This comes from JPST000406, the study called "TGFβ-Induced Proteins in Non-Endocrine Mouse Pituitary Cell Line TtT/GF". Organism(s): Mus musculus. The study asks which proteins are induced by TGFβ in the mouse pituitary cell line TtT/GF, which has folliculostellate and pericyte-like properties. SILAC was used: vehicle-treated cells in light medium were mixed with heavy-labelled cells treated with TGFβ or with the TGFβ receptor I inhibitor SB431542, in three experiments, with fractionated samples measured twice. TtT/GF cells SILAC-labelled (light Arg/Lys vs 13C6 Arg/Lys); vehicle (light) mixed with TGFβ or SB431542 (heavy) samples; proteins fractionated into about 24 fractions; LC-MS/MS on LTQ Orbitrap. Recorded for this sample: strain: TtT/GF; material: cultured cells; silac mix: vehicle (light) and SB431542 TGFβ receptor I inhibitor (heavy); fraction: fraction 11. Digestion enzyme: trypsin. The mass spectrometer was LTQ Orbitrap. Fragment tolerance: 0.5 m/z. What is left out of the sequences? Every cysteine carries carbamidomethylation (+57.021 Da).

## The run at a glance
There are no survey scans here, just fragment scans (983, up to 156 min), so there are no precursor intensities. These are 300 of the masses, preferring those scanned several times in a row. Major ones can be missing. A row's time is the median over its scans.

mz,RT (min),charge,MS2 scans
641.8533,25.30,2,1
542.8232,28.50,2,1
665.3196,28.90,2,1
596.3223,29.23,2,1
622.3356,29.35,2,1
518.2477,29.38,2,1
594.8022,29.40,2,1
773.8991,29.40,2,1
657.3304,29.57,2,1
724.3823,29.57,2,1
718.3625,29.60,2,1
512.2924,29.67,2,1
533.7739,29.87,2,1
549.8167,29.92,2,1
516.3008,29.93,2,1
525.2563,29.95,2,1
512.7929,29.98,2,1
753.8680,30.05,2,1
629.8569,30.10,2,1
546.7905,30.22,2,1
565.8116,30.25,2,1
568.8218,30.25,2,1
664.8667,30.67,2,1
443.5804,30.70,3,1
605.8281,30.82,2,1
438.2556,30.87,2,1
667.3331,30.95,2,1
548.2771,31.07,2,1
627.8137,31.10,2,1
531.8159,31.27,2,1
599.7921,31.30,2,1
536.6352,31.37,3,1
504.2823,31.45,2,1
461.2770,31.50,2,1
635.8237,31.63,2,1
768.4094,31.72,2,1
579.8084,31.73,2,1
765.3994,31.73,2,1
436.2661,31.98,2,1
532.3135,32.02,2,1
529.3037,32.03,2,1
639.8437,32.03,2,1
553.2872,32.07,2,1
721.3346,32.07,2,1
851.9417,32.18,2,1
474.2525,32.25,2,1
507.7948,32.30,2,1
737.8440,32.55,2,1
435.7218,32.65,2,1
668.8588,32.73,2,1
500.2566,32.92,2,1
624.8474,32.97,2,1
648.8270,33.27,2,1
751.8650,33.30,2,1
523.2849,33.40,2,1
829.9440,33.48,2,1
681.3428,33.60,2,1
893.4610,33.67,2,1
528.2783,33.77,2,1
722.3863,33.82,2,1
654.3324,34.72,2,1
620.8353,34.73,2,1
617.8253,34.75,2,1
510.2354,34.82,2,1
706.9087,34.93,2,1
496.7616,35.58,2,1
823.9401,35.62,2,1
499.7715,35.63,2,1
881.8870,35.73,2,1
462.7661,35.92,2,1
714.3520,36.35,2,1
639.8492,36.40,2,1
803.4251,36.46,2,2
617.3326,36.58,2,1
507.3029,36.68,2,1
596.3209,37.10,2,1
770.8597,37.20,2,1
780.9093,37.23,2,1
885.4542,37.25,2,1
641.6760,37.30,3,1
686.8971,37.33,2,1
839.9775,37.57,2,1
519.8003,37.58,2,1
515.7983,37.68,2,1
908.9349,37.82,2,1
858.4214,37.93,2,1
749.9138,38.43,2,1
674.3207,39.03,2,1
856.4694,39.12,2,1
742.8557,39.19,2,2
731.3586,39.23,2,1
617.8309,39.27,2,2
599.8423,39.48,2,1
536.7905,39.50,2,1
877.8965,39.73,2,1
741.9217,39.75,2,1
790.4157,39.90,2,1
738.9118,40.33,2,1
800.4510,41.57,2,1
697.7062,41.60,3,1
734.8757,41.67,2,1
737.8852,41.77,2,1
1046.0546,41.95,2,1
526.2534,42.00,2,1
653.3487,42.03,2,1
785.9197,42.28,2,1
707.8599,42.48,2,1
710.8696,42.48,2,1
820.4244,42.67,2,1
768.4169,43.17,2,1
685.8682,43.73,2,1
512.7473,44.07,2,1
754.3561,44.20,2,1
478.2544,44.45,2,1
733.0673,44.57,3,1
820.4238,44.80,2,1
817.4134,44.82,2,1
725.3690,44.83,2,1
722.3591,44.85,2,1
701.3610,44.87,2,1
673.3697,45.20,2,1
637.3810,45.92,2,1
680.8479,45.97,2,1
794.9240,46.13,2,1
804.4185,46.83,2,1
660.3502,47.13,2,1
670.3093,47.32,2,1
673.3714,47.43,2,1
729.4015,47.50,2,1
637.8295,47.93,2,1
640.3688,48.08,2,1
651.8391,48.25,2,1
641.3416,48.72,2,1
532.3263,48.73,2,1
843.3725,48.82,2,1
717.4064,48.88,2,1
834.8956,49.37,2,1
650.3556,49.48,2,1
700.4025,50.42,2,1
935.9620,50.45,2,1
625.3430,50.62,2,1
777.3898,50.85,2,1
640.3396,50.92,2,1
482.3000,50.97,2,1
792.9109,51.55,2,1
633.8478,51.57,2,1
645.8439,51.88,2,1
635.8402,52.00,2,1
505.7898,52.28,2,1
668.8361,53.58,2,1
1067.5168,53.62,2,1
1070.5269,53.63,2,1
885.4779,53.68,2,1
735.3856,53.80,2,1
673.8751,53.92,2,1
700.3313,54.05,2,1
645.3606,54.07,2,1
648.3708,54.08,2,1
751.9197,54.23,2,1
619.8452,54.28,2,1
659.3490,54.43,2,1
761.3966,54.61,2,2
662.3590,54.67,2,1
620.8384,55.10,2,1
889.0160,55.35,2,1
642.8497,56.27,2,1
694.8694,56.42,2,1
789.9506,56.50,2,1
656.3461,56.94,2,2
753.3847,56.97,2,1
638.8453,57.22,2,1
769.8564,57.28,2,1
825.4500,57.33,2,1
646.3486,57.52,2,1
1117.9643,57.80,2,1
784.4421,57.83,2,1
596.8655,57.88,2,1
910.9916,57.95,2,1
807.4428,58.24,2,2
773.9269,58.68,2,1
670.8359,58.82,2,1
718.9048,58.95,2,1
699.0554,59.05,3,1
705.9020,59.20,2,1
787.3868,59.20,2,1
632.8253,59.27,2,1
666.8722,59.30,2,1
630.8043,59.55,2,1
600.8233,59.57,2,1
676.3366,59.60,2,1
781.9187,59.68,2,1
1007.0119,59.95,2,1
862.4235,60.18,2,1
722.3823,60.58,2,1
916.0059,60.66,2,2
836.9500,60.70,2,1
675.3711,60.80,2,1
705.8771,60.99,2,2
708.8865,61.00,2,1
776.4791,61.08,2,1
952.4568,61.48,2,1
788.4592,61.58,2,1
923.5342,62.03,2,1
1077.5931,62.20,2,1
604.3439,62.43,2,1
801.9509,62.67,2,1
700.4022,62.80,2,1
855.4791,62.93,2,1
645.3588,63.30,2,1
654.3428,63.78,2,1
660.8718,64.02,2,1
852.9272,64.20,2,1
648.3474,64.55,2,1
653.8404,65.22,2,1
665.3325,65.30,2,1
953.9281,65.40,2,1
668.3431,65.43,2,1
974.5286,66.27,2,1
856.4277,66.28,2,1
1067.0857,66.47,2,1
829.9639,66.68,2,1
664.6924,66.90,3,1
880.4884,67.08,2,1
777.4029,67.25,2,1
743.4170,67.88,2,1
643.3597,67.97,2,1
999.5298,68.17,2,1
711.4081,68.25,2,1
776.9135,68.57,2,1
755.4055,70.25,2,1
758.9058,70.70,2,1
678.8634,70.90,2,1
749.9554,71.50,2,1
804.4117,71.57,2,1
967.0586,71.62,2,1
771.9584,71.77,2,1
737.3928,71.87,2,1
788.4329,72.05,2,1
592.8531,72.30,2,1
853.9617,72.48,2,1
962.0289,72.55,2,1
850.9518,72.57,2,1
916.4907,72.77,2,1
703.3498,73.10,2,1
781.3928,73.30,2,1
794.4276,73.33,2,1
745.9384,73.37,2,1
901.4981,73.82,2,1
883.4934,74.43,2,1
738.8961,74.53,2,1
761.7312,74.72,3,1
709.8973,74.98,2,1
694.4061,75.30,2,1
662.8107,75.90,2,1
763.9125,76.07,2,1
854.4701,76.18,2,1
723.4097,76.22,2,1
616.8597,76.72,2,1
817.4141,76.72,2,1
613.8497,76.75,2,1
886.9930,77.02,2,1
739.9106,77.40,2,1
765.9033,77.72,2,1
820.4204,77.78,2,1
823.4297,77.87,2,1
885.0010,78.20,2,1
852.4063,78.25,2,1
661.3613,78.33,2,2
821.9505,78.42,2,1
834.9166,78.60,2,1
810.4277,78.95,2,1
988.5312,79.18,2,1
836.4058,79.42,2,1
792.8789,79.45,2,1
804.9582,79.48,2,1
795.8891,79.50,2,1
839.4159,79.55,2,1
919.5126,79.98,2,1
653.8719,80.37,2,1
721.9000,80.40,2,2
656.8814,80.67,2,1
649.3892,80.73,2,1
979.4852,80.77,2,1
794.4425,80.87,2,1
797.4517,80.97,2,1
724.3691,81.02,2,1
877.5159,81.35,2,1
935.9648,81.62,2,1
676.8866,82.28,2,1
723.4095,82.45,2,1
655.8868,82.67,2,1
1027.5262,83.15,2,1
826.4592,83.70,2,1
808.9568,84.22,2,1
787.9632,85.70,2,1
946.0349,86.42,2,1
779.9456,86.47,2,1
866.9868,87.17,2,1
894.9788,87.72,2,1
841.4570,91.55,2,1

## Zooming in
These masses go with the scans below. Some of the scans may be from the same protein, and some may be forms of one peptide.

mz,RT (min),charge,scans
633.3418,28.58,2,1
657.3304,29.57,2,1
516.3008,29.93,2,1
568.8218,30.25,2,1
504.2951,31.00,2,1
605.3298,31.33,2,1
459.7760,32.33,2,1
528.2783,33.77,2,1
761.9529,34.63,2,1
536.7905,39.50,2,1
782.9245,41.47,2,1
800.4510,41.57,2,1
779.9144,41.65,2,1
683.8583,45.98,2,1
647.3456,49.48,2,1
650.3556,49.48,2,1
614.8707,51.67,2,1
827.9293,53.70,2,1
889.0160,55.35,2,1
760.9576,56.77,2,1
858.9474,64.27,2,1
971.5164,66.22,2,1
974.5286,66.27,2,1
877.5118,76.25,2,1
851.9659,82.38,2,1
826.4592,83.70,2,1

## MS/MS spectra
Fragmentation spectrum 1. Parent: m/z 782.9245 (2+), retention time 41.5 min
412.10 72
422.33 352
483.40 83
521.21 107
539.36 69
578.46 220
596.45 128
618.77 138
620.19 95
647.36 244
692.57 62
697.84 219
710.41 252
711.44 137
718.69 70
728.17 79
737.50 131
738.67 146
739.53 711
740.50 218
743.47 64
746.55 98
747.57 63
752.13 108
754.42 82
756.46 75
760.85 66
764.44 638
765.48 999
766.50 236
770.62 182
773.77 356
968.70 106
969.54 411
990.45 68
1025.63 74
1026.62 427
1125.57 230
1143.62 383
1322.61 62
Explained peaks: y12 at 1026.62; y11 at 969.54; b14 at 1143.62; precursor-H2O^2 at 773.77; y4 at 422.33; y15^2 at 647.36; b7-H2O at 578.46; y16^2 at 697.84; y14^2 at 618.77; b7 at 596.45; y17^2 at 754.42; b6 at 539.36
Rank 1: GLTGPIGPPGPAGAPGDK[Label:13C(6)]
ID confidence: 90%
Next best: none found

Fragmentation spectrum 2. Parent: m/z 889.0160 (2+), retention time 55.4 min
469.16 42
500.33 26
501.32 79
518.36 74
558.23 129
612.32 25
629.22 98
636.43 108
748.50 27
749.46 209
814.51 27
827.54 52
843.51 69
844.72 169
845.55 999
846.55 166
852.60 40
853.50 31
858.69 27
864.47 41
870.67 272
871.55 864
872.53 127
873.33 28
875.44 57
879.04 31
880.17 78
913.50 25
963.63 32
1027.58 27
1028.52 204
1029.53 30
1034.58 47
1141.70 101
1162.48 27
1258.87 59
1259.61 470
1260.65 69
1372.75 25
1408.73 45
Explained peaks: y13 at 1259.61; y7 at 749.46; b11 at 1028.52; y6 at 636.43; b12 at 1141.70; b5-NH3 at 501.32; precursor-H2O^2 at 880.17; b5 at 518.36; y13 13C at 1260.65; y10 at 1034.58; b15 at 1408.73; y8 at 864.47; y9 at 963.63; b11 13C at 1029.53; b9 at 814.51; b5-H2O at 500.33; y14 at 1372.75; b10 at 913.50
Rank 1: K[Label:13C(6)]GVNLPGAAVDLPAVSEK[Label:13C(6)]
ID confidence: 99%
Next best: none found

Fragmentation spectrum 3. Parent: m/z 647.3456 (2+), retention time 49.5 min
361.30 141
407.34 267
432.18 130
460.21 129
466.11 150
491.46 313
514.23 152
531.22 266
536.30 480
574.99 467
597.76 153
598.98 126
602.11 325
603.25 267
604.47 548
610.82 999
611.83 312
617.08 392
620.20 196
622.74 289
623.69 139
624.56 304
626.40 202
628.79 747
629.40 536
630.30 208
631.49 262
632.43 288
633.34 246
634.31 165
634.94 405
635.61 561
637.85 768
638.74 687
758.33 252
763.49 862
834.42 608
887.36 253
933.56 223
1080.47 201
Explained peaks: y7 at 763.49; y8 at 834.42; y5 at 635.61; y4 at 536.30; y3 at 407.34; b5 at 531.22; b9 at 887.36; b8 at 758.33; y9 at 933.56; y10 at 1080.47; y11^2 at 597.76; b5-NH3 at 514.23; b3 at 361.30; a4 at 432.18; b4 at 460.21
Rank 1: VNFVAGAVEPYK
ID confidence: 99%
Next best: none found

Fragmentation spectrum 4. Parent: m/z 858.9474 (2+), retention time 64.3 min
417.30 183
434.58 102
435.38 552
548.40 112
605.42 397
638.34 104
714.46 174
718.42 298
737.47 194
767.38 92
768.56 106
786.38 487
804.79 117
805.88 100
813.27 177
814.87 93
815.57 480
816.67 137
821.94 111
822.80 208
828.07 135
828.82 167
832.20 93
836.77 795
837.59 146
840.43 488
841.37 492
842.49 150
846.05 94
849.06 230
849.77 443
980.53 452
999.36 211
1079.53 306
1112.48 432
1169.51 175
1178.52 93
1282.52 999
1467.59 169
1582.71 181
Explained peaks: b11 at 1282.52; y5 at 435.38; a7 at 840.43; y10 at 980.53; precursor-H2O^2 at 849.77; b9 at 1112.48; y7 at 605.42; y11 at 1079.53; y8 at 718.42; b8 at 999.36; b6 at 737.47; y5-H2O at 417.30; y15 at 1582.71; b10 at 1169.51; y14 at 1467.59; y6 at 548.40; b5 at 638.34; y12 at 1178.52
Rank 1: K[Label:13C(6)]DCEVVMMIGLPGAGK[Label:13C(6)]
ID confidence: 99%
Next best: none found

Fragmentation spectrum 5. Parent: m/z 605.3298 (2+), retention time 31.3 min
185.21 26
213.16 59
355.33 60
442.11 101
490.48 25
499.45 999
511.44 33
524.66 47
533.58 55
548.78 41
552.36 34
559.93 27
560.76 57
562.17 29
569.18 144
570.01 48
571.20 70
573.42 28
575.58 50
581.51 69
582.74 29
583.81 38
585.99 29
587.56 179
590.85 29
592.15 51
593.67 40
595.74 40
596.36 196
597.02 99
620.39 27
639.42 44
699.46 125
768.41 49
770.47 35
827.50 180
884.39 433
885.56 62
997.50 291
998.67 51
Explained peaks: y10^2 at 499.45; y9 at 884.39; y10 at 997.50; precursor-H2O^2 at 596.36; y8 at 827.50; y6 at 699.46; y4 at 442.11; y5 at 571.20; y9 13C at 885.56; b2 at 213.16; y10 13C at 998.67; b8 at 768.41; b7 at 639.42; y11^2 at 548.78; y7 at 770.47; b6 at 511.44; a2 at 185.21
Rank 1: LVIGGAQESSSR[Label:13C(6)]
ID confidence: 99%
Next best: none found

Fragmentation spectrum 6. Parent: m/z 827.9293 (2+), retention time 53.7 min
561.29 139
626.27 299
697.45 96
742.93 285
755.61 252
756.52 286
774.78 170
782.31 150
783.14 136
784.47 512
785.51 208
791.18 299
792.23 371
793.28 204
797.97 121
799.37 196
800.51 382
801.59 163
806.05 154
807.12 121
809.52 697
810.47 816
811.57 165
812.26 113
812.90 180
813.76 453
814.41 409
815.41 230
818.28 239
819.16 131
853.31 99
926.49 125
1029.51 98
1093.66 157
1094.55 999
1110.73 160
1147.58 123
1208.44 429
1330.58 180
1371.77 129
Explained peaks: y10 at 1094.55; y11 at 1208.44; y14^2 at 792.23; y5 at 626.27; y13^2 at 742.93; b12 at 1330.58; b5 at 561.29; y12 at 1371.77; y8 at 926.49; b8-H2O at 812.26; b10 at 1029.51; y6 at 697.45
Rank 1: AVIYNPATQADWTAK[Label:13C(6)]
ID confidence: 99%
Next best: none found

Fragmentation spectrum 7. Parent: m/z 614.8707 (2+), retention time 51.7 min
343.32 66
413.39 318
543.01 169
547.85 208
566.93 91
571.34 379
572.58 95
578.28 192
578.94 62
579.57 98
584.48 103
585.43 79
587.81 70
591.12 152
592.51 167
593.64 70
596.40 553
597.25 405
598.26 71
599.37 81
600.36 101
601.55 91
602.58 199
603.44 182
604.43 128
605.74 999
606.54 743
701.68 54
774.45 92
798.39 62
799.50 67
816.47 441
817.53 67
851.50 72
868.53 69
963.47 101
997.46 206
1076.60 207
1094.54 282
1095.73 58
Explained peaks: precursor-H2O^2 at 605.74; b7 at 816.47; y3 at 413.39; y9 at 1094.54; y9^2 at 547.85; b9 at 1076.60; y8 at 997.46; b5 at 602.58; b5-H2O at 584.48; b8 at 963.47; y7-NH3 at 851.50; y7 at 868.53; b7 13C at 817.53; b7-NH3 at 799.50; b3-H2O at 343.32; b7-H2O at 798.39; y9 13C at 1095.73
Rank 1: K[Label:13C(6)]PEQIVDFLK[Label:13C(6)]
ID confidence: 99%
Next best: none found

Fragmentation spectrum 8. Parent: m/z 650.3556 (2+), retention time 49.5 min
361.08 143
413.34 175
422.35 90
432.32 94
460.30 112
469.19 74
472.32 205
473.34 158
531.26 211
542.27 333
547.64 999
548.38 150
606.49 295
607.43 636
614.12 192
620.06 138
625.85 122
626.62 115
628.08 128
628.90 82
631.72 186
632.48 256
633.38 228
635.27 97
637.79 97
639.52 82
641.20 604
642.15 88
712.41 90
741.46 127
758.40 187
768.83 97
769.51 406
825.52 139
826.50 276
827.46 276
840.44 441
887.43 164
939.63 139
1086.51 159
Against scan 3, the neutral mass is about 6.02 Da heavier. Shared peaks include scan 3's b3, b4, b5, b8 and b9. Moved by the same mass: that scan's y3 to 413.34, y4 to 542.27, y7 to 769.51, y8 to 840.44, y9 to 939.63.
Explained peaks: y8 at 840.44; y7 at 769.51; y4 at 542.27; b5 at 531.26; b8 at 758.40; y3 at 413.34; b9 at 887.43; y10 at 1086.51; b3 at 361.08; y9 at 939.63; b8-NH3 at 741.46; b4 at 460.30; a4 at 432.32; y6 at 712.41
Rank 1: VNFVAGAVEPYK[Label:13C(6)]
ID confidence: 99%
Next best: none found

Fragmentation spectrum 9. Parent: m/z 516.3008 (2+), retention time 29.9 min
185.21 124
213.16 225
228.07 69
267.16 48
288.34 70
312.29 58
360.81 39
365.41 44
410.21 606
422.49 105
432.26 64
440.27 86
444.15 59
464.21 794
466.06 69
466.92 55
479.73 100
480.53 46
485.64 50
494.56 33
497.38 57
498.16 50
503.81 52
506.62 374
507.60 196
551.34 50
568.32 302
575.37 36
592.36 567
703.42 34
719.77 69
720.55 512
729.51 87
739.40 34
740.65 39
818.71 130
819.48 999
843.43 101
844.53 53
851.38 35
Explained peaks: y7 at 819.48; y4 at 464.21; y7^2 at 410.21; y5 at 592.36; y6 at 720.55; b5 at 568.32; b2 at 213.16; a2 at 185.21; b4 at 440.27; b3 at 312.29; b5-NH3 at 551.34; y6^2 at 360.81; y5-NH3 at 575.37; b8 at 851.38; y6-NH3 at 703.42
Rank 1: VIVQQPGER[Label:13C(6)]
ID confidence: 99%
Next best: none found

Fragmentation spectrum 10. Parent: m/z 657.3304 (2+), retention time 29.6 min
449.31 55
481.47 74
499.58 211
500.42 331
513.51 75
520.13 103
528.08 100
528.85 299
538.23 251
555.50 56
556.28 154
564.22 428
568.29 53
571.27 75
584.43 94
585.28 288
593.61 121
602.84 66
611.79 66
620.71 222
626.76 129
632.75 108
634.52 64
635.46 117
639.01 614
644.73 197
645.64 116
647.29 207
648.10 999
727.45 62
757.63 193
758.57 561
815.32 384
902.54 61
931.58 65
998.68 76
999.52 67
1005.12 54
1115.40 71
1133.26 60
Explained peaks: precursor-H2O^2 at 648.10; y8 at 758.57; y6 at 564.22; y9 at 815.32; y11^2 at 500.42; y12^2 at 528.85; b7-H2O at 538.23; b7 at 556.28; b8-H2O at 635.46; b14-H2O at 1115.40; y10 at 902.54
Rank 1: GEAGPSGPPGPTGAR[Label:13C(6)]
ID confidence: 99%
Next best: none found

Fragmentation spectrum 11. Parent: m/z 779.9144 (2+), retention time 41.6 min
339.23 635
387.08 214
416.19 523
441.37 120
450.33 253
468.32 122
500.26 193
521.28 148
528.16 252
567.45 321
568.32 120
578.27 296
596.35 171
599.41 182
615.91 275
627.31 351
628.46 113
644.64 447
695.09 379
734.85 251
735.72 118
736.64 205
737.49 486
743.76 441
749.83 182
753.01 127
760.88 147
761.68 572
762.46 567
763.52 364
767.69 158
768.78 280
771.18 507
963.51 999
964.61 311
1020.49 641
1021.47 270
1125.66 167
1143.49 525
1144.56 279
Relative to scan 1, the neutral mass is about 6.02 Da lighter. Recurring here: that scan's b7 and b14. Moved by the same mass, divided by the ion's charge: that scan's y4 to 416.19, y11 to 963.51, y12 to 1020.49, y14^2 to 615.91, y15^2 to 644.64.
Explained peaks: y11 at 963.51; y12 at 1020.49; b14 at 1143.49; y4 at 416.19; precursor-H2O^2 at 771.18; y15^2 at 644.64; y16^2 at 695.09; y13^2 at 567.45; y11 13C at 964.61; b7-H2O at 578.27; b14 13C at 1144.56; y14^2 at 615.91; y12 13C at 1021.47; b7 at 596.35; b14-H2O at 1125.66; b6-H2O at 521.28
Rank 1: GLTGPIGPPGPAGAPGDK
ID confidence: 90%
Next best: none found

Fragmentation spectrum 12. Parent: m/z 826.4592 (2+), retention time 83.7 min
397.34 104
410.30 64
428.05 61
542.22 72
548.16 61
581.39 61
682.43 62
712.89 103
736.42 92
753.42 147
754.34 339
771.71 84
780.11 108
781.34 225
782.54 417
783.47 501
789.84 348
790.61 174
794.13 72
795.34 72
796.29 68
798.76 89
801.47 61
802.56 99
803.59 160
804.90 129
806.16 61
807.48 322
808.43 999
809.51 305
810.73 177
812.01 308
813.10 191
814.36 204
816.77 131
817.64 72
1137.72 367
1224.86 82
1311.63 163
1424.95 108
Explained peaks: y10 at 1137.72; y12 at 1311.63; y13 at 1424.95; y13^2 at 712.89; y11 at 1224.86; b4-H2O at 410.30
Rank 1: VQLSSPGQLFTALER[Label:13C(6)]
ID confidence: 65%
Next best: none found

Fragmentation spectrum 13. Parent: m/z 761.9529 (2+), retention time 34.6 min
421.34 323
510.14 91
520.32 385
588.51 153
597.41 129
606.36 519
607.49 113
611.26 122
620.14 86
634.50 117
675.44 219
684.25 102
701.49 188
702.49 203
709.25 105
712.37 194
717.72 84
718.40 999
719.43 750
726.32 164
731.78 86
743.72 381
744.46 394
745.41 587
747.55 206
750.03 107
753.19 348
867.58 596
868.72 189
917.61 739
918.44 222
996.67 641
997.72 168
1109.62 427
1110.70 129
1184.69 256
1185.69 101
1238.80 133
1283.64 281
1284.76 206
Explained peaks: b8 at 917.61; y9 at 996.67; y8 at 867.58; y6 at 606.36; y10 at 1109.62; precursor-H2O^2 at 753.19; b12 at 1283.64; b11 at 1184.69; b8 13C at 918.44; b12 13C at 1284.76; y13^2 at 712.37; y8 13C at 868.72; y9 13C at 997.72; y11 at 1238.80; y10 13C at 1110.70; y6 13C at 607.49; y12^2 at 684.25; b11 13C at 1185.69; b5-NH3 at 510.14; y11^2 at 620.14
Rank 1: VGQEIEVR[Label:13C(6)]PGIVSK[Label:13C(6)]
ID confidence: 99%
Next best: none found

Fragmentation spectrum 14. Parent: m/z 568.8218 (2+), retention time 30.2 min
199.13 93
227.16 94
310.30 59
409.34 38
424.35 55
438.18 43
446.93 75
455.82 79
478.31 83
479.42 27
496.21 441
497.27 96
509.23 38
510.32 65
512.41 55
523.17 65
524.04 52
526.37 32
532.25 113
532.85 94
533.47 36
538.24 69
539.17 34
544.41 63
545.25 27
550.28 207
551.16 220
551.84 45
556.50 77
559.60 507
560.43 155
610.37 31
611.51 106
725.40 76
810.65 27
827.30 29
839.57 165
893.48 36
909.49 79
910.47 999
Explained peaks: y8 at 910.47; precursor-H2O^2 at 559.60; y7 at 839.57; y5 at 611.51; b2 at 227.16; a2 at 199.13; y8^2 at 455.82; y6 at 725.40; y4 at 510.32; y2 at 310.30; y9^2 at 512.41; y3 at 409.34; b5-NH3 at 509.23; y8-NH3 at 893.48; b5 at 526.37; b6-NH3 at 610.37
Rank 1: LIANNTTVER[Label:13C(6)]
ID confidence: 99%
Next best: none found

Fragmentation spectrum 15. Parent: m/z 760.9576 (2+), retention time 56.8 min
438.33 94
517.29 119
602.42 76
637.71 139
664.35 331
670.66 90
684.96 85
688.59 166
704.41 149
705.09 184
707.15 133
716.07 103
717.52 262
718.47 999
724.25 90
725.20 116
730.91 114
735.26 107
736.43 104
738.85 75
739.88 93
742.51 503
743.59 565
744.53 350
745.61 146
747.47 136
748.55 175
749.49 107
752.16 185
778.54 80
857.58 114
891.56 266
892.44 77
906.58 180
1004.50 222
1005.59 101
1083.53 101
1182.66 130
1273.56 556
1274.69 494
Explained peaks: y12 at 1273.56; y12 13C at 1274.69; y6 at 664.35; y8 at 891.56; y9 at 1004.50; precursor-H2O^2 at 752.16; y13^2 at 704.41; b11 at 1182.66; b5 at 517.29; b8 at 857.58; y9 13C at 1005.59; b10 at 1083.53; y4 at 438.33; b13^2 at 684.96; y8 13C at 892.44; a6 at 602.42
Rank 1: LK[Label:13C(6)]GPDINLPEVSVK[Label:13C(6)]
ID confidence: 99%
Next best: none found

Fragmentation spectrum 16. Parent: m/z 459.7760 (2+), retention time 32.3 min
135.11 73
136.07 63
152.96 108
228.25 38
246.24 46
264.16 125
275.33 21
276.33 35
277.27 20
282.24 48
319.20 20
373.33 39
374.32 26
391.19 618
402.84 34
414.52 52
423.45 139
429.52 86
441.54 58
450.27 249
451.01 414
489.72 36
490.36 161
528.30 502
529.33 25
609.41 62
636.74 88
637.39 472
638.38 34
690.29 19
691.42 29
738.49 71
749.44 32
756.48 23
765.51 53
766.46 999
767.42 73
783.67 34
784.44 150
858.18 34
Explained peaks: b6 at 766.46; b3 at 391.19; y4 at 528.30; b5 at 637.39; precursor-H2O^2 at 451.01; b4 at 490.36; y2-H2O at 264.16; y1 at 152.96; b6 13C at 767.42; a5 at 609.41; y2 at 282.24; b3-H2O at 373.33; b2 at 276.33; b5 13C at 638.38; b6-NH3 at 749.44; y4 13C at 529.33; y6 at 756.48
Rank 1: R[Label:13C(6)]LDVFEK[Label:13C(6)]
ID confidence: 99%
Next best: none found

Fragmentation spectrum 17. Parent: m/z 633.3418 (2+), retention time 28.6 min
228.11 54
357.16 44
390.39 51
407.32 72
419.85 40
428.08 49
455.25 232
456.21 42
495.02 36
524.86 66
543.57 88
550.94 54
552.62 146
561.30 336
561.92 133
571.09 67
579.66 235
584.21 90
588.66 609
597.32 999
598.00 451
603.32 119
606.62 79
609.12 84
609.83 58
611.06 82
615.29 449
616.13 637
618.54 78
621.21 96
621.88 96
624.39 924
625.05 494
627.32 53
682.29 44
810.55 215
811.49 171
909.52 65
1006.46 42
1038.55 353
Explained peaks: precursor-H2O^2 at 624.39; y9 at 1038.55; y4 at 455.25; y7 at 810.55; b5 at 584.21; y8 at 909.52; b2 at 228.11; a4 at 428.08; b3 at 357.16; y6 at 682.29
Rank 1: VQEVQQVSTNK[Label:13C(6)]
ID confidence: 99%
Next best: none found

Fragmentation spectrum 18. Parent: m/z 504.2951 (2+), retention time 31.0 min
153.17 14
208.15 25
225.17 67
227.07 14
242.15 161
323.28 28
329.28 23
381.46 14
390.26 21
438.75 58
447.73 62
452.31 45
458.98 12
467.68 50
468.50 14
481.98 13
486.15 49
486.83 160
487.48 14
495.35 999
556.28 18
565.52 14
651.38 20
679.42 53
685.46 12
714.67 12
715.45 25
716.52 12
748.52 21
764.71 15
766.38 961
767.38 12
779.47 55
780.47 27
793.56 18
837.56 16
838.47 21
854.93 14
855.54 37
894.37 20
Explained peaks: precursor-H2O^2 at 495.35; y7 at 766.38; b2 at 242.15; b2-NH3 at 225.17; y8^2 at 447.73; y8-H2O^2 at 438.75; y6 at 679.42; y4 at 452.31; b8 at 855.54; y3 at 323.28; b3 at 329.28; b8-NH3 at 838.47; y7-H2O at 748.52; b5 at 556.28; y1 at 153.17; y7 13C at 767.38
Rank 1: LQSNIEAVK[Label:13C(6)]
ID confidence: 99%
Next best: none found

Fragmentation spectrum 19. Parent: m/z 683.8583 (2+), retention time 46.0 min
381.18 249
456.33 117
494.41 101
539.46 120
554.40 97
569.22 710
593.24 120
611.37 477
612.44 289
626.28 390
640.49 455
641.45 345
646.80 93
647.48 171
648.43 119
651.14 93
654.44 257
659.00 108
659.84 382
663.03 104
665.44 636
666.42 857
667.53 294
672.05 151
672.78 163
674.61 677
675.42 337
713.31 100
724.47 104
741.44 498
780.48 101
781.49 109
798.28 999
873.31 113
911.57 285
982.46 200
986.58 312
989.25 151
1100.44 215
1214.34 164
Explained peaks: y7 at 798.28; b6 at 569.22; precursor-H2O^2 at 674.61; y6 at 741.44; b7 at 626.28; b10 at 986.58; y8 at 911.57; y5 at 654.44; y3 at 381.18; b11 at 1100.44; y9 at 982.46; b12 at 1214.34; b5 or y8^2 at 456.33; b9 at 873.31; y4 at 494.41; b8 at 713.31
Rank 1: AALEALGSCLNNK[Label:13C(6)]
ID confidence: 99%
Next best: none found

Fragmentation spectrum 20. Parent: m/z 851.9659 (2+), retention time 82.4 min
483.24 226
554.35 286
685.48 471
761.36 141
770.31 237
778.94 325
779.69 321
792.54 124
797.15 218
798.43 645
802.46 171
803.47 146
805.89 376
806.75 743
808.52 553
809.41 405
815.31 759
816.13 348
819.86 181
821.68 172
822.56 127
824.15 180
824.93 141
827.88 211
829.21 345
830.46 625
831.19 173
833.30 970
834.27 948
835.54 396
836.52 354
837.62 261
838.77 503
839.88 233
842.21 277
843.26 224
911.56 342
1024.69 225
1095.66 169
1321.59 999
Explained peaks: y12 at 1321.59; y7 at 798.43; y6 at 685.48; y8 at 911.56; y5 at 554.35; y4 at 483.24; y9 at 1024.69; y15^2 at 802.46; y10 at 1095.66; b8 at 792.54
Rank 1: VPANPEALLLMASSQR[Label:13C(6)]
ID confidence: 99%
Next best: none found

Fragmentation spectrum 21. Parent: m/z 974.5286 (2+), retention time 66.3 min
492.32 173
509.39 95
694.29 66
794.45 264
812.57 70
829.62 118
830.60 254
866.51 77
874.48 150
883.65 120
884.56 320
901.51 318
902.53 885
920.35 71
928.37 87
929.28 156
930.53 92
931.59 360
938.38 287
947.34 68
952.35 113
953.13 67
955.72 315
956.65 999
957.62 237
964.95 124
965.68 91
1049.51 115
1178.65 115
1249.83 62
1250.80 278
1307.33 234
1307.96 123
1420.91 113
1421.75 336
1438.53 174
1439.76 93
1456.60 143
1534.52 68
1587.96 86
Explained peaks: y13 at 1421.75; y11 at 1250.80; y4 at 492.32; b10-H2O at 874.48; b15 at 1456.60; b6-H2O at 509.39; precursor-H2O^2 at 965.68; y8 at 928.37; y6 at 694.29
Rank 1: AAGTLLNGPPQFSTTPEIK[Label:13C(6)]
ID confidence: 90%
Next best: none found

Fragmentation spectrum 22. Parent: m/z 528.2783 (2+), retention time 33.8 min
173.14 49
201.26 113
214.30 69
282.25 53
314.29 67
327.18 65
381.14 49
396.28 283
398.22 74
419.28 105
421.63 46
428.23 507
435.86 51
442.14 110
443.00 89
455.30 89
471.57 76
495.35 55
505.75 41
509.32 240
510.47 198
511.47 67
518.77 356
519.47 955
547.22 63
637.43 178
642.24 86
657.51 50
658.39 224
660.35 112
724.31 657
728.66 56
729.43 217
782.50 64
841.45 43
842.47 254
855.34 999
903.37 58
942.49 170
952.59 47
Explained peaks: y7 at 855.34; precursor-H2O^2 at 519.47; y6 at 724.31; y7^2 at 428.23; y3 at 396.28; y4 at 509.32; y5 at 637.43; y8 at 942.49; b2 at 201.26; b6 at 660.35; b4 at 419.28; b3-H2O at 314.29; b5 at 547.22; b8 at 903.37; y2 at 282.25; a2 at 173.14
Rank 1: LSMSQLNEK[Label:13C(6)]
ID confidence: 99%
Next best: none found

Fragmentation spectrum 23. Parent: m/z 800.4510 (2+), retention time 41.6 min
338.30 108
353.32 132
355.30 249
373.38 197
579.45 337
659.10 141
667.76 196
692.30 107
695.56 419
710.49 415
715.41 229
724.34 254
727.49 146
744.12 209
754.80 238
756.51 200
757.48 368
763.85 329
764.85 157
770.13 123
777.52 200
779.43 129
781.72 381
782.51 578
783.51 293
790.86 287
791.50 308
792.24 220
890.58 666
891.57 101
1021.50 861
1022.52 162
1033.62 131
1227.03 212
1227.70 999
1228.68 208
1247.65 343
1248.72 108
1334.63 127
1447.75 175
Explained peaks: y11 at 1227.70; b9 at 1021.50; b8 at 890.58; y12^2 at 695.56; y6 at 710.49; b11 at 1247.65; y5 at 579.45; precursor-H2O^2 at 791.50; b3-H2O at 355.30; y13^2 at 744.12; y11 13C at 1228.68; b3 at 373.38; b13 at 1447.75; b9 13C at 1022.52; y3 at 353.32; y9 at 1033.62; b12 at 1334.63; b11 13C at 1248.72; y6-H2O at 692.30; b8 13C at 891.57
Rank 1: LPR[Label:13C(6)]PPPPEMPESLK[Label:13C(6)]
ID confidence: 99%
Next best: none found

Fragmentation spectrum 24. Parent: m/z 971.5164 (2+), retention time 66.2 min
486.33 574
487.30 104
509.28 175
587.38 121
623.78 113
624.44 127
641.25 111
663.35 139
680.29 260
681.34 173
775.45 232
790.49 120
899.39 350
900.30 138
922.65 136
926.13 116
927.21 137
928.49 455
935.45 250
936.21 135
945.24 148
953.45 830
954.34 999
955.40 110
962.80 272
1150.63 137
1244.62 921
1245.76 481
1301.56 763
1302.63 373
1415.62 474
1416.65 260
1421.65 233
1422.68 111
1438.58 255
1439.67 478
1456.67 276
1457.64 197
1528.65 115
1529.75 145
Compared with scan 21, the neutral mass is about 6.02 Da lighter. Recurring here: scan 21's b15. Shifted by that mass: that scan's y4 to 486.33, y8 to 922.65, y11 to 1244.62, y13 to 1415.62.
Explained peaks: y11 at 1244.62; y12 at 1301.56; y4 at 486.33; y11 13C at 1245.76; b15-NH3 at 1439.67; y13 at 1415.62; y12 13C at 1302.63; b15 at 1456.67; precursor-H2O^2 at 962.80; b8-H2O at 680.29; y13 13C at 1416.65; b15-H2O at 1438.58; y7 at 775.45; b15 13C at 1457.64; b6-H2O at 509.28; b12-NH3 at 1150.63; y8 at 922.65; b7-NH3 at 624.44; y5 at 587.38; y14 at 1528.65; b7 at 641.25; y4 13C at 487.30
Rank 1: AAGTLLNGPPQFSTTPEIK
ID confidence: 99%
Next best: none found

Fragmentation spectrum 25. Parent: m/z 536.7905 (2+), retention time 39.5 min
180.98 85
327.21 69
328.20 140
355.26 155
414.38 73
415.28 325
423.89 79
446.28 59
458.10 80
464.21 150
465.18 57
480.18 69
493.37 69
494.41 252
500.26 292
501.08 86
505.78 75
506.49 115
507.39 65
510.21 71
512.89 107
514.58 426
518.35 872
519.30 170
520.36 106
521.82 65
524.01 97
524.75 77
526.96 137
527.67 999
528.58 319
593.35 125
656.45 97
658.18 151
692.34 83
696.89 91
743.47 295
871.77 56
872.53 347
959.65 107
Explained peaks: precursor-H2O^2 at 527.67; y7 at 872.53; y3 at 415.28; y6 at 743.47; b6 at 658.18; y2 at 328.20; y8 at 959.65; y5 at 656.45; y1 at 180.98; y4-H2O at 510.21; y8^2 at 480.18
Rank 1: LSESQLSFR[Label:13C(6)]
ID confidence: 99%
Next best: none found

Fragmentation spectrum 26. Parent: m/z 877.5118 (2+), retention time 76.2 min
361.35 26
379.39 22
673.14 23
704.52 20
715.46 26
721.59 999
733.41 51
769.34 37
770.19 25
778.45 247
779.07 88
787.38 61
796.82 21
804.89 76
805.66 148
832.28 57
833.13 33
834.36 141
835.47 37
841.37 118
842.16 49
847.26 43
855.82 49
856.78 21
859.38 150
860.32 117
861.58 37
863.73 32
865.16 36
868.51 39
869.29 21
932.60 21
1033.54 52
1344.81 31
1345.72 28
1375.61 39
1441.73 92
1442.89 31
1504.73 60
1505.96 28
Explained peaks: y13^2 or b7 at 721.59; y14^2 at 778.45; y13 at 1441.73; y7-NH3 at 787.38; b14 at 1504.73; y9 at 1033.54; precursor-H2O^2 at 868.51; b13 at 1375.61; y12 at 1344.81; y13 13C at 1442.89; y12 13C at 1345.72; y3 at 379.39; b7-NH3 at 704.52
Rank 1: VVNPPTLTQLQALEPK[Label:13C(6)]
ID confidence: 99%
Next best: none found

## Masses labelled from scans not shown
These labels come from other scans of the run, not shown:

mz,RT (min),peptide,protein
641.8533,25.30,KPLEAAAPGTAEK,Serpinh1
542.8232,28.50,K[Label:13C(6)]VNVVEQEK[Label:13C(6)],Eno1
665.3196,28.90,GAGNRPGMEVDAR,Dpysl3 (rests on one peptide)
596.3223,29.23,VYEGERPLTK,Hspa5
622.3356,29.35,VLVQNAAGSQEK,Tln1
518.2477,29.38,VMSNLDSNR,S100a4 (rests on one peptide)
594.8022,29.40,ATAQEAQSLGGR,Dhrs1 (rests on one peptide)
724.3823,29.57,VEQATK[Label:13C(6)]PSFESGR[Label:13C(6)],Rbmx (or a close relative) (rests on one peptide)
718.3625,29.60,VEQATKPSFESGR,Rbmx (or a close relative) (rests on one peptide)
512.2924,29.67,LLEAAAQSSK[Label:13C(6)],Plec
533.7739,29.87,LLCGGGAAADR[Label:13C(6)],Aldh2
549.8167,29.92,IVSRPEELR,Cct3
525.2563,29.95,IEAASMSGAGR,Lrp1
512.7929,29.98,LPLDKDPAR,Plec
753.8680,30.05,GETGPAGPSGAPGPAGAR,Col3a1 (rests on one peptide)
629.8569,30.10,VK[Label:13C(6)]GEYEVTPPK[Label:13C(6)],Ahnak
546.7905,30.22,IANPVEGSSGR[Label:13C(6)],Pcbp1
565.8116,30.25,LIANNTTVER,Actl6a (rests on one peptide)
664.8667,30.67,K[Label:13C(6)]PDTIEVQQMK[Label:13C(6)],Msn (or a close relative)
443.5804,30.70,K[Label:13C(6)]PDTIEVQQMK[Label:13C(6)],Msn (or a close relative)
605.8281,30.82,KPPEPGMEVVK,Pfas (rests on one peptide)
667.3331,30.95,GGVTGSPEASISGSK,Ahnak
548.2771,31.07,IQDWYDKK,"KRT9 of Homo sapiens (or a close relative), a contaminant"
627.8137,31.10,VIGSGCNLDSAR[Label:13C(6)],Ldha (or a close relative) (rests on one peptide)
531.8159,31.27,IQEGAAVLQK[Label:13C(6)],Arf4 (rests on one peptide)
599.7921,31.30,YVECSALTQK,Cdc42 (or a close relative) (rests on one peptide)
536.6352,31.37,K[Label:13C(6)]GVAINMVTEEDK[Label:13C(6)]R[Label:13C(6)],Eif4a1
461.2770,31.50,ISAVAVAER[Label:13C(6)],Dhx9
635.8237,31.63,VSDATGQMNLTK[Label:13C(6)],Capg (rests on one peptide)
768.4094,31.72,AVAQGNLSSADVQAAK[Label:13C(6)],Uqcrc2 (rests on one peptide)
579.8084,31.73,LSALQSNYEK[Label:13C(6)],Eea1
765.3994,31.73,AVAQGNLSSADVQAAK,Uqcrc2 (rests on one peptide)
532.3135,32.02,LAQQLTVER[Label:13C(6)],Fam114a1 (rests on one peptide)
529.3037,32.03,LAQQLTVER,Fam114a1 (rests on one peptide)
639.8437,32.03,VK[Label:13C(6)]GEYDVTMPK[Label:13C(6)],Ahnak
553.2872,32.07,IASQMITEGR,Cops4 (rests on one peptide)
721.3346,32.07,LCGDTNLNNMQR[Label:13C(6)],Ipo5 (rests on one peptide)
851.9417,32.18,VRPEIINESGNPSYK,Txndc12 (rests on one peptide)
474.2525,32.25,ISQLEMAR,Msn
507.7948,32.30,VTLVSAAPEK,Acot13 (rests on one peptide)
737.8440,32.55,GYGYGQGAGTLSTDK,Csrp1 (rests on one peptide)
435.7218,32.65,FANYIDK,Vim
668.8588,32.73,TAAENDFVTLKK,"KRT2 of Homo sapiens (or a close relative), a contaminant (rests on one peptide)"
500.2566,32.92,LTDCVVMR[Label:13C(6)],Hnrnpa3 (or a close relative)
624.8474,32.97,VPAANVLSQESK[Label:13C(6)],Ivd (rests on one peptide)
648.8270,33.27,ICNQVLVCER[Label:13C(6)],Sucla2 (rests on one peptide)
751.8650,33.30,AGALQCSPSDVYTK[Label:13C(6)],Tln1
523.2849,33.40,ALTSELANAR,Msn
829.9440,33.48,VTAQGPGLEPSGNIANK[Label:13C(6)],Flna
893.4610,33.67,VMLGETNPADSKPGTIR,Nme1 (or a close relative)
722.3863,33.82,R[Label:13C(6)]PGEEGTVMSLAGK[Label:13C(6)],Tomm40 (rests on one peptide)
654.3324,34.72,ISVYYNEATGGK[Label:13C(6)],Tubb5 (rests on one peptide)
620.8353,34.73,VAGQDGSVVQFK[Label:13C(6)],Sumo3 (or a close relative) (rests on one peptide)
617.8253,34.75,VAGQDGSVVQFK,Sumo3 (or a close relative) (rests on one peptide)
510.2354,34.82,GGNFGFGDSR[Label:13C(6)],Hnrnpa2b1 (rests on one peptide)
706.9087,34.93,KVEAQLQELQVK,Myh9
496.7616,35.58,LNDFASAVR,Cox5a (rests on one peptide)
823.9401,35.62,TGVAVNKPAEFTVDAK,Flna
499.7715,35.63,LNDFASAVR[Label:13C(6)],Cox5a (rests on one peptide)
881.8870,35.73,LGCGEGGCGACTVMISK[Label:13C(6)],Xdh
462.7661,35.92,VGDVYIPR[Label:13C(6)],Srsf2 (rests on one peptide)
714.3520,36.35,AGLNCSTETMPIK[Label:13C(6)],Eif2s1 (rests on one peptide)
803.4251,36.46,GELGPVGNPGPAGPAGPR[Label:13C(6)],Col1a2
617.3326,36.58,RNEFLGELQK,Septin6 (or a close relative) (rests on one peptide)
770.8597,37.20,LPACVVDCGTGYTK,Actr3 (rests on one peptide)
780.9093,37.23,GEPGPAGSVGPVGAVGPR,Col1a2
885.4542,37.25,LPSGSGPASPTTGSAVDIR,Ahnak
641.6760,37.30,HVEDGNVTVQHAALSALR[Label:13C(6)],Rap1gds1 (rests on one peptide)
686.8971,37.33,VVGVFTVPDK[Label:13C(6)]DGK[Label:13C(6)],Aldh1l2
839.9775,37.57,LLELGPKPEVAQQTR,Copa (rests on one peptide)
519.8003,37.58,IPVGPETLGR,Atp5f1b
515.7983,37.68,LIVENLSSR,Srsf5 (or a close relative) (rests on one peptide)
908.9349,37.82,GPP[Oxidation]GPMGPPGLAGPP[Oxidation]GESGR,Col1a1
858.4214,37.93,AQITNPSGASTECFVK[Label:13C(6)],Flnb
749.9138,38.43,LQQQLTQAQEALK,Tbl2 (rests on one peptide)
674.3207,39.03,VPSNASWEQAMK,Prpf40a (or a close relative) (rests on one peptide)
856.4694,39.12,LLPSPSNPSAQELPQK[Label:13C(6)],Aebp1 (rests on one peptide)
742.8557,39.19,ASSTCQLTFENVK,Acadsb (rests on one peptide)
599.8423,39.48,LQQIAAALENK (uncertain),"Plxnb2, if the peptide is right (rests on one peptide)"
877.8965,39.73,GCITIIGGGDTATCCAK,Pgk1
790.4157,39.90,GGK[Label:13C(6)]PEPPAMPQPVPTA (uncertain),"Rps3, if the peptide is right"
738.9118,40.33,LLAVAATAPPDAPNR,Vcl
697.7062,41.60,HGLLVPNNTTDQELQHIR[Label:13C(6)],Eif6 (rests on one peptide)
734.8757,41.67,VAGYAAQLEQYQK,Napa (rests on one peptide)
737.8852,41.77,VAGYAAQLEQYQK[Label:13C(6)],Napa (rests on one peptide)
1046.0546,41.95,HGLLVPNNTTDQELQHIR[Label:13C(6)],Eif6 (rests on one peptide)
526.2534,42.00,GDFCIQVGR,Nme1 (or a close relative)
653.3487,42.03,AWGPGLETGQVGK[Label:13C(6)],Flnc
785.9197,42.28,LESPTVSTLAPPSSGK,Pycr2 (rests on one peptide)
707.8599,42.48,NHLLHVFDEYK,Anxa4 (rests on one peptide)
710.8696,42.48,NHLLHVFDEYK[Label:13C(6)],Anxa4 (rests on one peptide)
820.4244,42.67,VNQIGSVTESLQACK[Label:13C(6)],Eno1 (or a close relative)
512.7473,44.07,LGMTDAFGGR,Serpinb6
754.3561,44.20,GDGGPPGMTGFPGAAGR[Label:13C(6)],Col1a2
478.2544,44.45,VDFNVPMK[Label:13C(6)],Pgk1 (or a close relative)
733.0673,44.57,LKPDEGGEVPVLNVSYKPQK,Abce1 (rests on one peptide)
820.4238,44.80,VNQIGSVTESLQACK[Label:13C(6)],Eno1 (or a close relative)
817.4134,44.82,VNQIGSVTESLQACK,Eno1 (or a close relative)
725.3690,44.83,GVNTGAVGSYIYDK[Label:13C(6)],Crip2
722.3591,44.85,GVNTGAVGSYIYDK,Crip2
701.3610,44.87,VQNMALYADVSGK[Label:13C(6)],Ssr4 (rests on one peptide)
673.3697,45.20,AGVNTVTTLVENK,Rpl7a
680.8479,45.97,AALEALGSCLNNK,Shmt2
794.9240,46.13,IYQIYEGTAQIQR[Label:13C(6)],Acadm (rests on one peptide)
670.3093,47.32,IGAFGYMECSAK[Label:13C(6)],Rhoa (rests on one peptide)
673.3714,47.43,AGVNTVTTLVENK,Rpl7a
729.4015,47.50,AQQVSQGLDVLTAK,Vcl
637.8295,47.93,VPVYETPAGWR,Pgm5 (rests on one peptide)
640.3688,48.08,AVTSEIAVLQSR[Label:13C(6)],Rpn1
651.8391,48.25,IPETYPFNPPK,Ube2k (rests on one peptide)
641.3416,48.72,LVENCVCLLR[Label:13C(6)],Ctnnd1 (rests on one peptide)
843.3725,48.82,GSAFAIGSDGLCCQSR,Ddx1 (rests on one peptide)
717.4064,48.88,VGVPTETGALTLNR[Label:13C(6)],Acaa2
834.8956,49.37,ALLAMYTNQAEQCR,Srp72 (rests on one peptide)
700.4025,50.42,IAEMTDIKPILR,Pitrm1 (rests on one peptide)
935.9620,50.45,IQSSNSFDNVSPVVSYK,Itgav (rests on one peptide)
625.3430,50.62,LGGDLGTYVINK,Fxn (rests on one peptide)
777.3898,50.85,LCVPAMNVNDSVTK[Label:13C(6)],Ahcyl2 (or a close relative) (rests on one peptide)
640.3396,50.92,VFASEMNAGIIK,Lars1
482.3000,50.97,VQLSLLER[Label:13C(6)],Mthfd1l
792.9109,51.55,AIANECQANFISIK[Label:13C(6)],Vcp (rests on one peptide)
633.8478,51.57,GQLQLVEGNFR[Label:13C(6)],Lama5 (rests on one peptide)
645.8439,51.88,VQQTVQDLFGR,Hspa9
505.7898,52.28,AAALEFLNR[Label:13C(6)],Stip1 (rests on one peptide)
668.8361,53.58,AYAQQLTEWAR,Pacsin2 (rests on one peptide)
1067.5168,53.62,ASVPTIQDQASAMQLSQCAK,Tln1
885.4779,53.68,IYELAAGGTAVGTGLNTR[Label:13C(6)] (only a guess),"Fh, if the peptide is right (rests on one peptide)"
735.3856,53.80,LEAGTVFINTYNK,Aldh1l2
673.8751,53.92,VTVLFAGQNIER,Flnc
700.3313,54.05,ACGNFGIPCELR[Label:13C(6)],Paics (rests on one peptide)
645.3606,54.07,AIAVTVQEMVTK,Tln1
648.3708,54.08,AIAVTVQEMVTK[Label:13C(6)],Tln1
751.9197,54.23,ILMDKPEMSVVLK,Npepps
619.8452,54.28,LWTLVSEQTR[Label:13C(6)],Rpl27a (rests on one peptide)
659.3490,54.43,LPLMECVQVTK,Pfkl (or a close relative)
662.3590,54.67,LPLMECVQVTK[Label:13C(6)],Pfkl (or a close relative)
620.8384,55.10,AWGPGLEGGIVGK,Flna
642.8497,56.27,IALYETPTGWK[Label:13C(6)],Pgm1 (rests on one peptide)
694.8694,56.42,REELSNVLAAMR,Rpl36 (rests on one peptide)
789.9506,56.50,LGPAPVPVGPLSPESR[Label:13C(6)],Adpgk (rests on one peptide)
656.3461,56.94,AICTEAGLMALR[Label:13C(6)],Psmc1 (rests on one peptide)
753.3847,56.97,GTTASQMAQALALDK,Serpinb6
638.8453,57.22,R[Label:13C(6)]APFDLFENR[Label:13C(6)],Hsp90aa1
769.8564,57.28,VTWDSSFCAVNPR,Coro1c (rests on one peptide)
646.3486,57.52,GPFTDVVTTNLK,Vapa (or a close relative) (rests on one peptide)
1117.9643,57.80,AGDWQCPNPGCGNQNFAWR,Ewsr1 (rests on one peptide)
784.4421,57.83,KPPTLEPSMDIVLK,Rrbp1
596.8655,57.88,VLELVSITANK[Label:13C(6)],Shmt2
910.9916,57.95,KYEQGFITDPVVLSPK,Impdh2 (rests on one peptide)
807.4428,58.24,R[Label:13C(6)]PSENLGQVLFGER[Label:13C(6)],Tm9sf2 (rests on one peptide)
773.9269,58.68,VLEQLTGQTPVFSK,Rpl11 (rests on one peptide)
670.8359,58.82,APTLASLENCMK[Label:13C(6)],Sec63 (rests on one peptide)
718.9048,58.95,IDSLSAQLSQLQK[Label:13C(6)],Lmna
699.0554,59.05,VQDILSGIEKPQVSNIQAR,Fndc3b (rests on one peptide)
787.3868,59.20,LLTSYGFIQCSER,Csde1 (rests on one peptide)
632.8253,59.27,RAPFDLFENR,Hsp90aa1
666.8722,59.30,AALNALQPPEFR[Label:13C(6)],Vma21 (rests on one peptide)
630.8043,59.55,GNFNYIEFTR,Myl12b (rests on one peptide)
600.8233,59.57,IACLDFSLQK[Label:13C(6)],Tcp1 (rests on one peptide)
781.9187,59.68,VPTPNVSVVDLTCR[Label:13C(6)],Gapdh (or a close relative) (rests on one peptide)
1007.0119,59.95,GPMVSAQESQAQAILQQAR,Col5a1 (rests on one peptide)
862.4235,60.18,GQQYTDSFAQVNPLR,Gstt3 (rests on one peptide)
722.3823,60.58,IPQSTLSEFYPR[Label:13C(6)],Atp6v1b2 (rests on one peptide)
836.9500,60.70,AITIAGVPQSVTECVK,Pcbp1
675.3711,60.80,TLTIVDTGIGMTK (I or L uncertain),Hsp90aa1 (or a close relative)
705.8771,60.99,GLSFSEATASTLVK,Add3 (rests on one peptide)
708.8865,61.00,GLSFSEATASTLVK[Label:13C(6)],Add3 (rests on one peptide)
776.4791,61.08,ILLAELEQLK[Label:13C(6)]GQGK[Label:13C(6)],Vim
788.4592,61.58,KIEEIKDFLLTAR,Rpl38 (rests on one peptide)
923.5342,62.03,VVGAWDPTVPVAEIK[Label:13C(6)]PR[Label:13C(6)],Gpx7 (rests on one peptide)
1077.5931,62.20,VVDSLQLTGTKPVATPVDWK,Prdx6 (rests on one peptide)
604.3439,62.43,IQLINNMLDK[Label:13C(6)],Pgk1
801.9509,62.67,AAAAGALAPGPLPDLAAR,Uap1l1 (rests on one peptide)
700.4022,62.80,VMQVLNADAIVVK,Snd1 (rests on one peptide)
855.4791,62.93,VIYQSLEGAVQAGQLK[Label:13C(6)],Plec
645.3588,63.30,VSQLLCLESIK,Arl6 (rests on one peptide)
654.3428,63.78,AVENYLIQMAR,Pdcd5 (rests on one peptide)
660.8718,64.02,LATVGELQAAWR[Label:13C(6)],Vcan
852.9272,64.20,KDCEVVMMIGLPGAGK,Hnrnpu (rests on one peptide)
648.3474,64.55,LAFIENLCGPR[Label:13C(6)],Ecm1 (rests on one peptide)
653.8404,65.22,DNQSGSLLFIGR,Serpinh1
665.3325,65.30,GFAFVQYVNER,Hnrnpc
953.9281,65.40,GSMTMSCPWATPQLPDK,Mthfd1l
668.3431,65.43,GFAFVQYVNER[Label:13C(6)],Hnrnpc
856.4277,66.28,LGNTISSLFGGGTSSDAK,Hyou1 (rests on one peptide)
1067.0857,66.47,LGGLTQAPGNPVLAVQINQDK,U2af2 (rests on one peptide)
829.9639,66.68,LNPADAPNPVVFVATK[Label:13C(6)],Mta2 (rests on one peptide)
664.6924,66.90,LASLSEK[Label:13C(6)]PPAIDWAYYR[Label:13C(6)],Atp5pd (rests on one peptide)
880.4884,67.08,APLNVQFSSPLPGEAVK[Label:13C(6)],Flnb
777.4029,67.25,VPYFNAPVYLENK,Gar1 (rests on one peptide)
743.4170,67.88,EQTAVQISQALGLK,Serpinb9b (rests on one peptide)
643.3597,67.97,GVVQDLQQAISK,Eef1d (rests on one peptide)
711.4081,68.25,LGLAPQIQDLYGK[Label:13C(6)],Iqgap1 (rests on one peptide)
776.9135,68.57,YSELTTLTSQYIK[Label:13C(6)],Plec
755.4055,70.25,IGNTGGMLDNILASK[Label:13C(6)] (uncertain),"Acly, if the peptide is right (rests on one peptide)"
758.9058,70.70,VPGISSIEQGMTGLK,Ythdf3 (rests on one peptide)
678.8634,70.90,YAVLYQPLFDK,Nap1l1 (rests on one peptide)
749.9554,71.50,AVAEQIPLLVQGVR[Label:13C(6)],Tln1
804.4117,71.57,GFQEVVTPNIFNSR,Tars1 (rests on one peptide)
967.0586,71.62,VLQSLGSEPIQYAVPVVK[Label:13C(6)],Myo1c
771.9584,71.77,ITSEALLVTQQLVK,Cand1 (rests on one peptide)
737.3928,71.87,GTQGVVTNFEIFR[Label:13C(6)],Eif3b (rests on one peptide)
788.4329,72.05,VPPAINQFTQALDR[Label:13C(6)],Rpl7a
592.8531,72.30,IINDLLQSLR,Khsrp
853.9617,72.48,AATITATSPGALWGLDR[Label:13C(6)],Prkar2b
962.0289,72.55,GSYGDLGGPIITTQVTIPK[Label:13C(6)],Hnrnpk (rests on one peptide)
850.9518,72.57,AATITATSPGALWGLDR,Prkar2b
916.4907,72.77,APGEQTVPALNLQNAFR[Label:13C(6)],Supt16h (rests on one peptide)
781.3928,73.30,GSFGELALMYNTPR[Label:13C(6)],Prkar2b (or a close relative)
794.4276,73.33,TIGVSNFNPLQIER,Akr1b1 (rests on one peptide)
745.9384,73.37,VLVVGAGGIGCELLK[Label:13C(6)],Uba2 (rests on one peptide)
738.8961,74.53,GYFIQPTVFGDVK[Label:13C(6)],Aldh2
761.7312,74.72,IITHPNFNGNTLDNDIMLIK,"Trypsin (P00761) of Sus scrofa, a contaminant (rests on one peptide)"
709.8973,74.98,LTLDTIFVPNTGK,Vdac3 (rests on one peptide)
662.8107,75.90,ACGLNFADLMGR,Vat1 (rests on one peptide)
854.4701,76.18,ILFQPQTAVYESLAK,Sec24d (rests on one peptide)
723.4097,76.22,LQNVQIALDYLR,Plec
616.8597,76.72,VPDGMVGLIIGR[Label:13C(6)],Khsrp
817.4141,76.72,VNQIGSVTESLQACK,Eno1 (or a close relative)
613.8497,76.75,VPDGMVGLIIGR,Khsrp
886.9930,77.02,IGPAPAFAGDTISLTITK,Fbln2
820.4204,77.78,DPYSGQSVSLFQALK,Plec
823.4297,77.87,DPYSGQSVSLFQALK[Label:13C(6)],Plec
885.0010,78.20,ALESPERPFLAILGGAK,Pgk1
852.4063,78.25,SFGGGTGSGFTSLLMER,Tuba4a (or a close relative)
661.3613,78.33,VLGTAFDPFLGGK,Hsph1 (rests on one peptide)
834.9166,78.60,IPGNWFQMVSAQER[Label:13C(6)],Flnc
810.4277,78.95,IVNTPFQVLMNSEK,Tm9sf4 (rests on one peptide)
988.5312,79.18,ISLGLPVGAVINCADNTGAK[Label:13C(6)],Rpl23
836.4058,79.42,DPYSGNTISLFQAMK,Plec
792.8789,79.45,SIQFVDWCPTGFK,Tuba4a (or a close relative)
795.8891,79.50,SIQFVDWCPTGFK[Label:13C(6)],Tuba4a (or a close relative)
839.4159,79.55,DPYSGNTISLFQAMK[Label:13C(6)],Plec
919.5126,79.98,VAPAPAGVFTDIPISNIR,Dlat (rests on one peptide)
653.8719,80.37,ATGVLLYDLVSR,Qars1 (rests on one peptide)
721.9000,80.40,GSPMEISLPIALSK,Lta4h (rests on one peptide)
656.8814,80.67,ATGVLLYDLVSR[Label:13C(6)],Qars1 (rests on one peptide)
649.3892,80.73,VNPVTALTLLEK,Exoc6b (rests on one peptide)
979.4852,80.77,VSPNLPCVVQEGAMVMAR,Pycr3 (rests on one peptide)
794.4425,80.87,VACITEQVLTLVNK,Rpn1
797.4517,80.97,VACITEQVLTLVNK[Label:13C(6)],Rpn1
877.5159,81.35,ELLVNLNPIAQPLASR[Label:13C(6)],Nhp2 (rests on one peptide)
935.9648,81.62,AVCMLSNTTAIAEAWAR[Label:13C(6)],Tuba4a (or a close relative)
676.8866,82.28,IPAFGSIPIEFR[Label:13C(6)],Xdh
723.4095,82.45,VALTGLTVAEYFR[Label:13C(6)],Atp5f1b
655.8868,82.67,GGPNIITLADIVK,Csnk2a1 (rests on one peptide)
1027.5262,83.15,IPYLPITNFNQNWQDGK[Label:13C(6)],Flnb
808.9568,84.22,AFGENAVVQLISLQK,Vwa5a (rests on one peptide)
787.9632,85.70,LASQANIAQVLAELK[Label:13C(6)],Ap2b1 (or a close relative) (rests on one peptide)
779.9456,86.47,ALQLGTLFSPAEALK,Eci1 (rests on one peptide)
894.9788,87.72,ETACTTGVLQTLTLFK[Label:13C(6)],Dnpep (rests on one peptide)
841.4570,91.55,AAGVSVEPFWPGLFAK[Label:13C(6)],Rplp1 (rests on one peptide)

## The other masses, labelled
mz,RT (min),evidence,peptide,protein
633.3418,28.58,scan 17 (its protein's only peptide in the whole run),VQEVQQVSTNK[Label:13C(6)],Fasn (rests on one peptide)
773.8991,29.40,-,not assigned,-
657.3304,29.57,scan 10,GEAGPSGPPGPTGAR[Label:13C(6)],Col1a1
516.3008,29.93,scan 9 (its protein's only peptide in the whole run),VIVQQPGER[Label:13C(6)],Myo1d (rests on one peptide)
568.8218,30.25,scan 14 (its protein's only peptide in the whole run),LIANNTTVER[Label:13C(6)],Actl6a (rests on one peptide)
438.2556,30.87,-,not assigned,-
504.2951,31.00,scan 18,LQSNIEAVK[Label:13C(6)],Myof
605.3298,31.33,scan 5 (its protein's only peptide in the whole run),LVIGGAQESSSR[Label:13C(6)],Ppp1r18 (rests on one peptide)
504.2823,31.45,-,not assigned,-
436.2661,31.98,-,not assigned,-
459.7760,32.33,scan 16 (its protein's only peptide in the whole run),R[Label:13C(6)]LDVFEK[Label:13C(6)],Psmd1 (rests on one peptide)
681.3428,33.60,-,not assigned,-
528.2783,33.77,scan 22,LSMSQLNEK[Label:13C(6)],Dhx9
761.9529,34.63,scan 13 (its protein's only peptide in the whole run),VGQEIEVR[Label:13C(6)]PGIVSK[Label:13C(6)],Eif2s3x (or a close relative) (rests on one peptide)
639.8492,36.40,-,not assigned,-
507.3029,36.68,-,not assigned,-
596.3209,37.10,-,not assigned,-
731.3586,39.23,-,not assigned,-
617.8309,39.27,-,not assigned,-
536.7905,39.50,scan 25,LSESQLSFR[Label:13C(6)],Rbm14
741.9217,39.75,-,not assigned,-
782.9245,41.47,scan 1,GLTGPIGPPGPAGAPGDK[Label:13C(6)],Col1a1
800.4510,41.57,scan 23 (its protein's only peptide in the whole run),LPR[Label:13C(6)]PPPPEMPESLK[Label:13C(6)],Slc25a3 (rests on one peptide)
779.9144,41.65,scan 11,GLTGPIGPPGPAGAPGDK,Col1a1
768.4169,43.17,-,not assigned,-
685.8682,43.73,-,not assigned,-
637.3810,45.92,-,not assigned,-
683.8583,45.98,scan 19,AALEALGSCLNNK[Label:13C(6)],Shmt2
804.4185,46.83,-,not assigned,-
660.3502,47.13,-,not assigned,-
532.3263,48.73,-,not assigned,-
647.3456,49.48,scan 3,VNFVAGAVEPYK,Tcirg1
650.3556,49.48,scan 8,VNFVAGAVEPYK[Label:13C(6)],Tcirg1
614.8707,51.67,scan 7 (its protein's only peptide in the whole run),K[Label:13C(6)]PEQIVDFLK[Label:13C(6)],Ppp6r3 (rests on one peptide)
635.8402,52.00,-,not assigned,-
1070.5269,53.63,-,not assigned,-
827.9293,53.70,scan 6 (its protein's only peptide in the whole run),AVIYNPATQADWTAK[Label:13C(6)],Myh10 (rests on one peptide)
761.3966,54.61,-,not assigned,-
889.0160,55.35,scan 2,K[Label:13C(6)]GVNLPGAAVDLPAVSEK[Label:13C(6)],Pkm
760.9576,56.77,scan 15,LK[Label:13C(6)]GPDINLPEVSVK[Label:13C(6)],Ahnak
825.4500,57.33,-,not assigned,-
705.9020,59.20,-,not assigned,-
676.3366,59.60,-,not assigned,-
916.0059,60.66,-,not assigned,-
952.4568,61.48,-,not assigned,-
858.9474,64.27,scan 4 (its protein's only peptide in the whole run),K[Label:13C(6)]DCEVVMMIGLPGAGK[Label:13C(6)],Hnrnpu (rests on one peptide)
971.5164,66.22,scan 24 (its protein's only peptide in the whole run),AAGTLLNGPPQFSTTPEIK,Cnot3 (rests on one peptide)
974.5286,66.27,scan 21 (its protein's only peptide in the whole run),AAGTLLNGPPQFSTTPEIK[Label:13C(6)],Cnot3 (rests on one peptide)
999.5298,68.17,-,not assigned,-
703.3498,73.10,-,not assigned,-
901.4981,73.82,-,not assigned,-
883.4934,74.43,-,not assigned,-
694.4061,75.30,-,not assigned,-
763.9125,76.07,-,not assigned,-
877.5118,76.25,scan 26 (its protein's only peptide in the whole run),VVNPPTLTQLQALEPK[Label:13C(6)],Acot8 (rests on one peptide)
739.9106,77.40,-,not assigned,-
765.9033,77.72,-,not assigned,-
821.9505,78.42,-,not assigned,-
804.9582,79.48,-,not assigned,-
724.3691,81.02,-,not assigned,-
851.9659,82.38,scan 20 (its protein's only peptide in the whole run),VPANPEALLLMASSQR[Label:13C(6)],Arhgap22 (rests on one peptide)
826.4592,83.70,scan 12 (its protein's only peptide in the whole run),VQLSSPGQLFTALER[Label:13C(6)] (uncertain),"Man2c1, if the peptide is right (rests on one peptide)"
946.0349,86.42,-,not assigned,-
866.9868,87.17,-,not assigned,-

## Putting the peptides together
- Scans 1, 10 and 11: 2 peptides of Collagen alpha-1(I) chain (Col1a1, P11087). These scans cover residues 753-785 of its 1453 residues.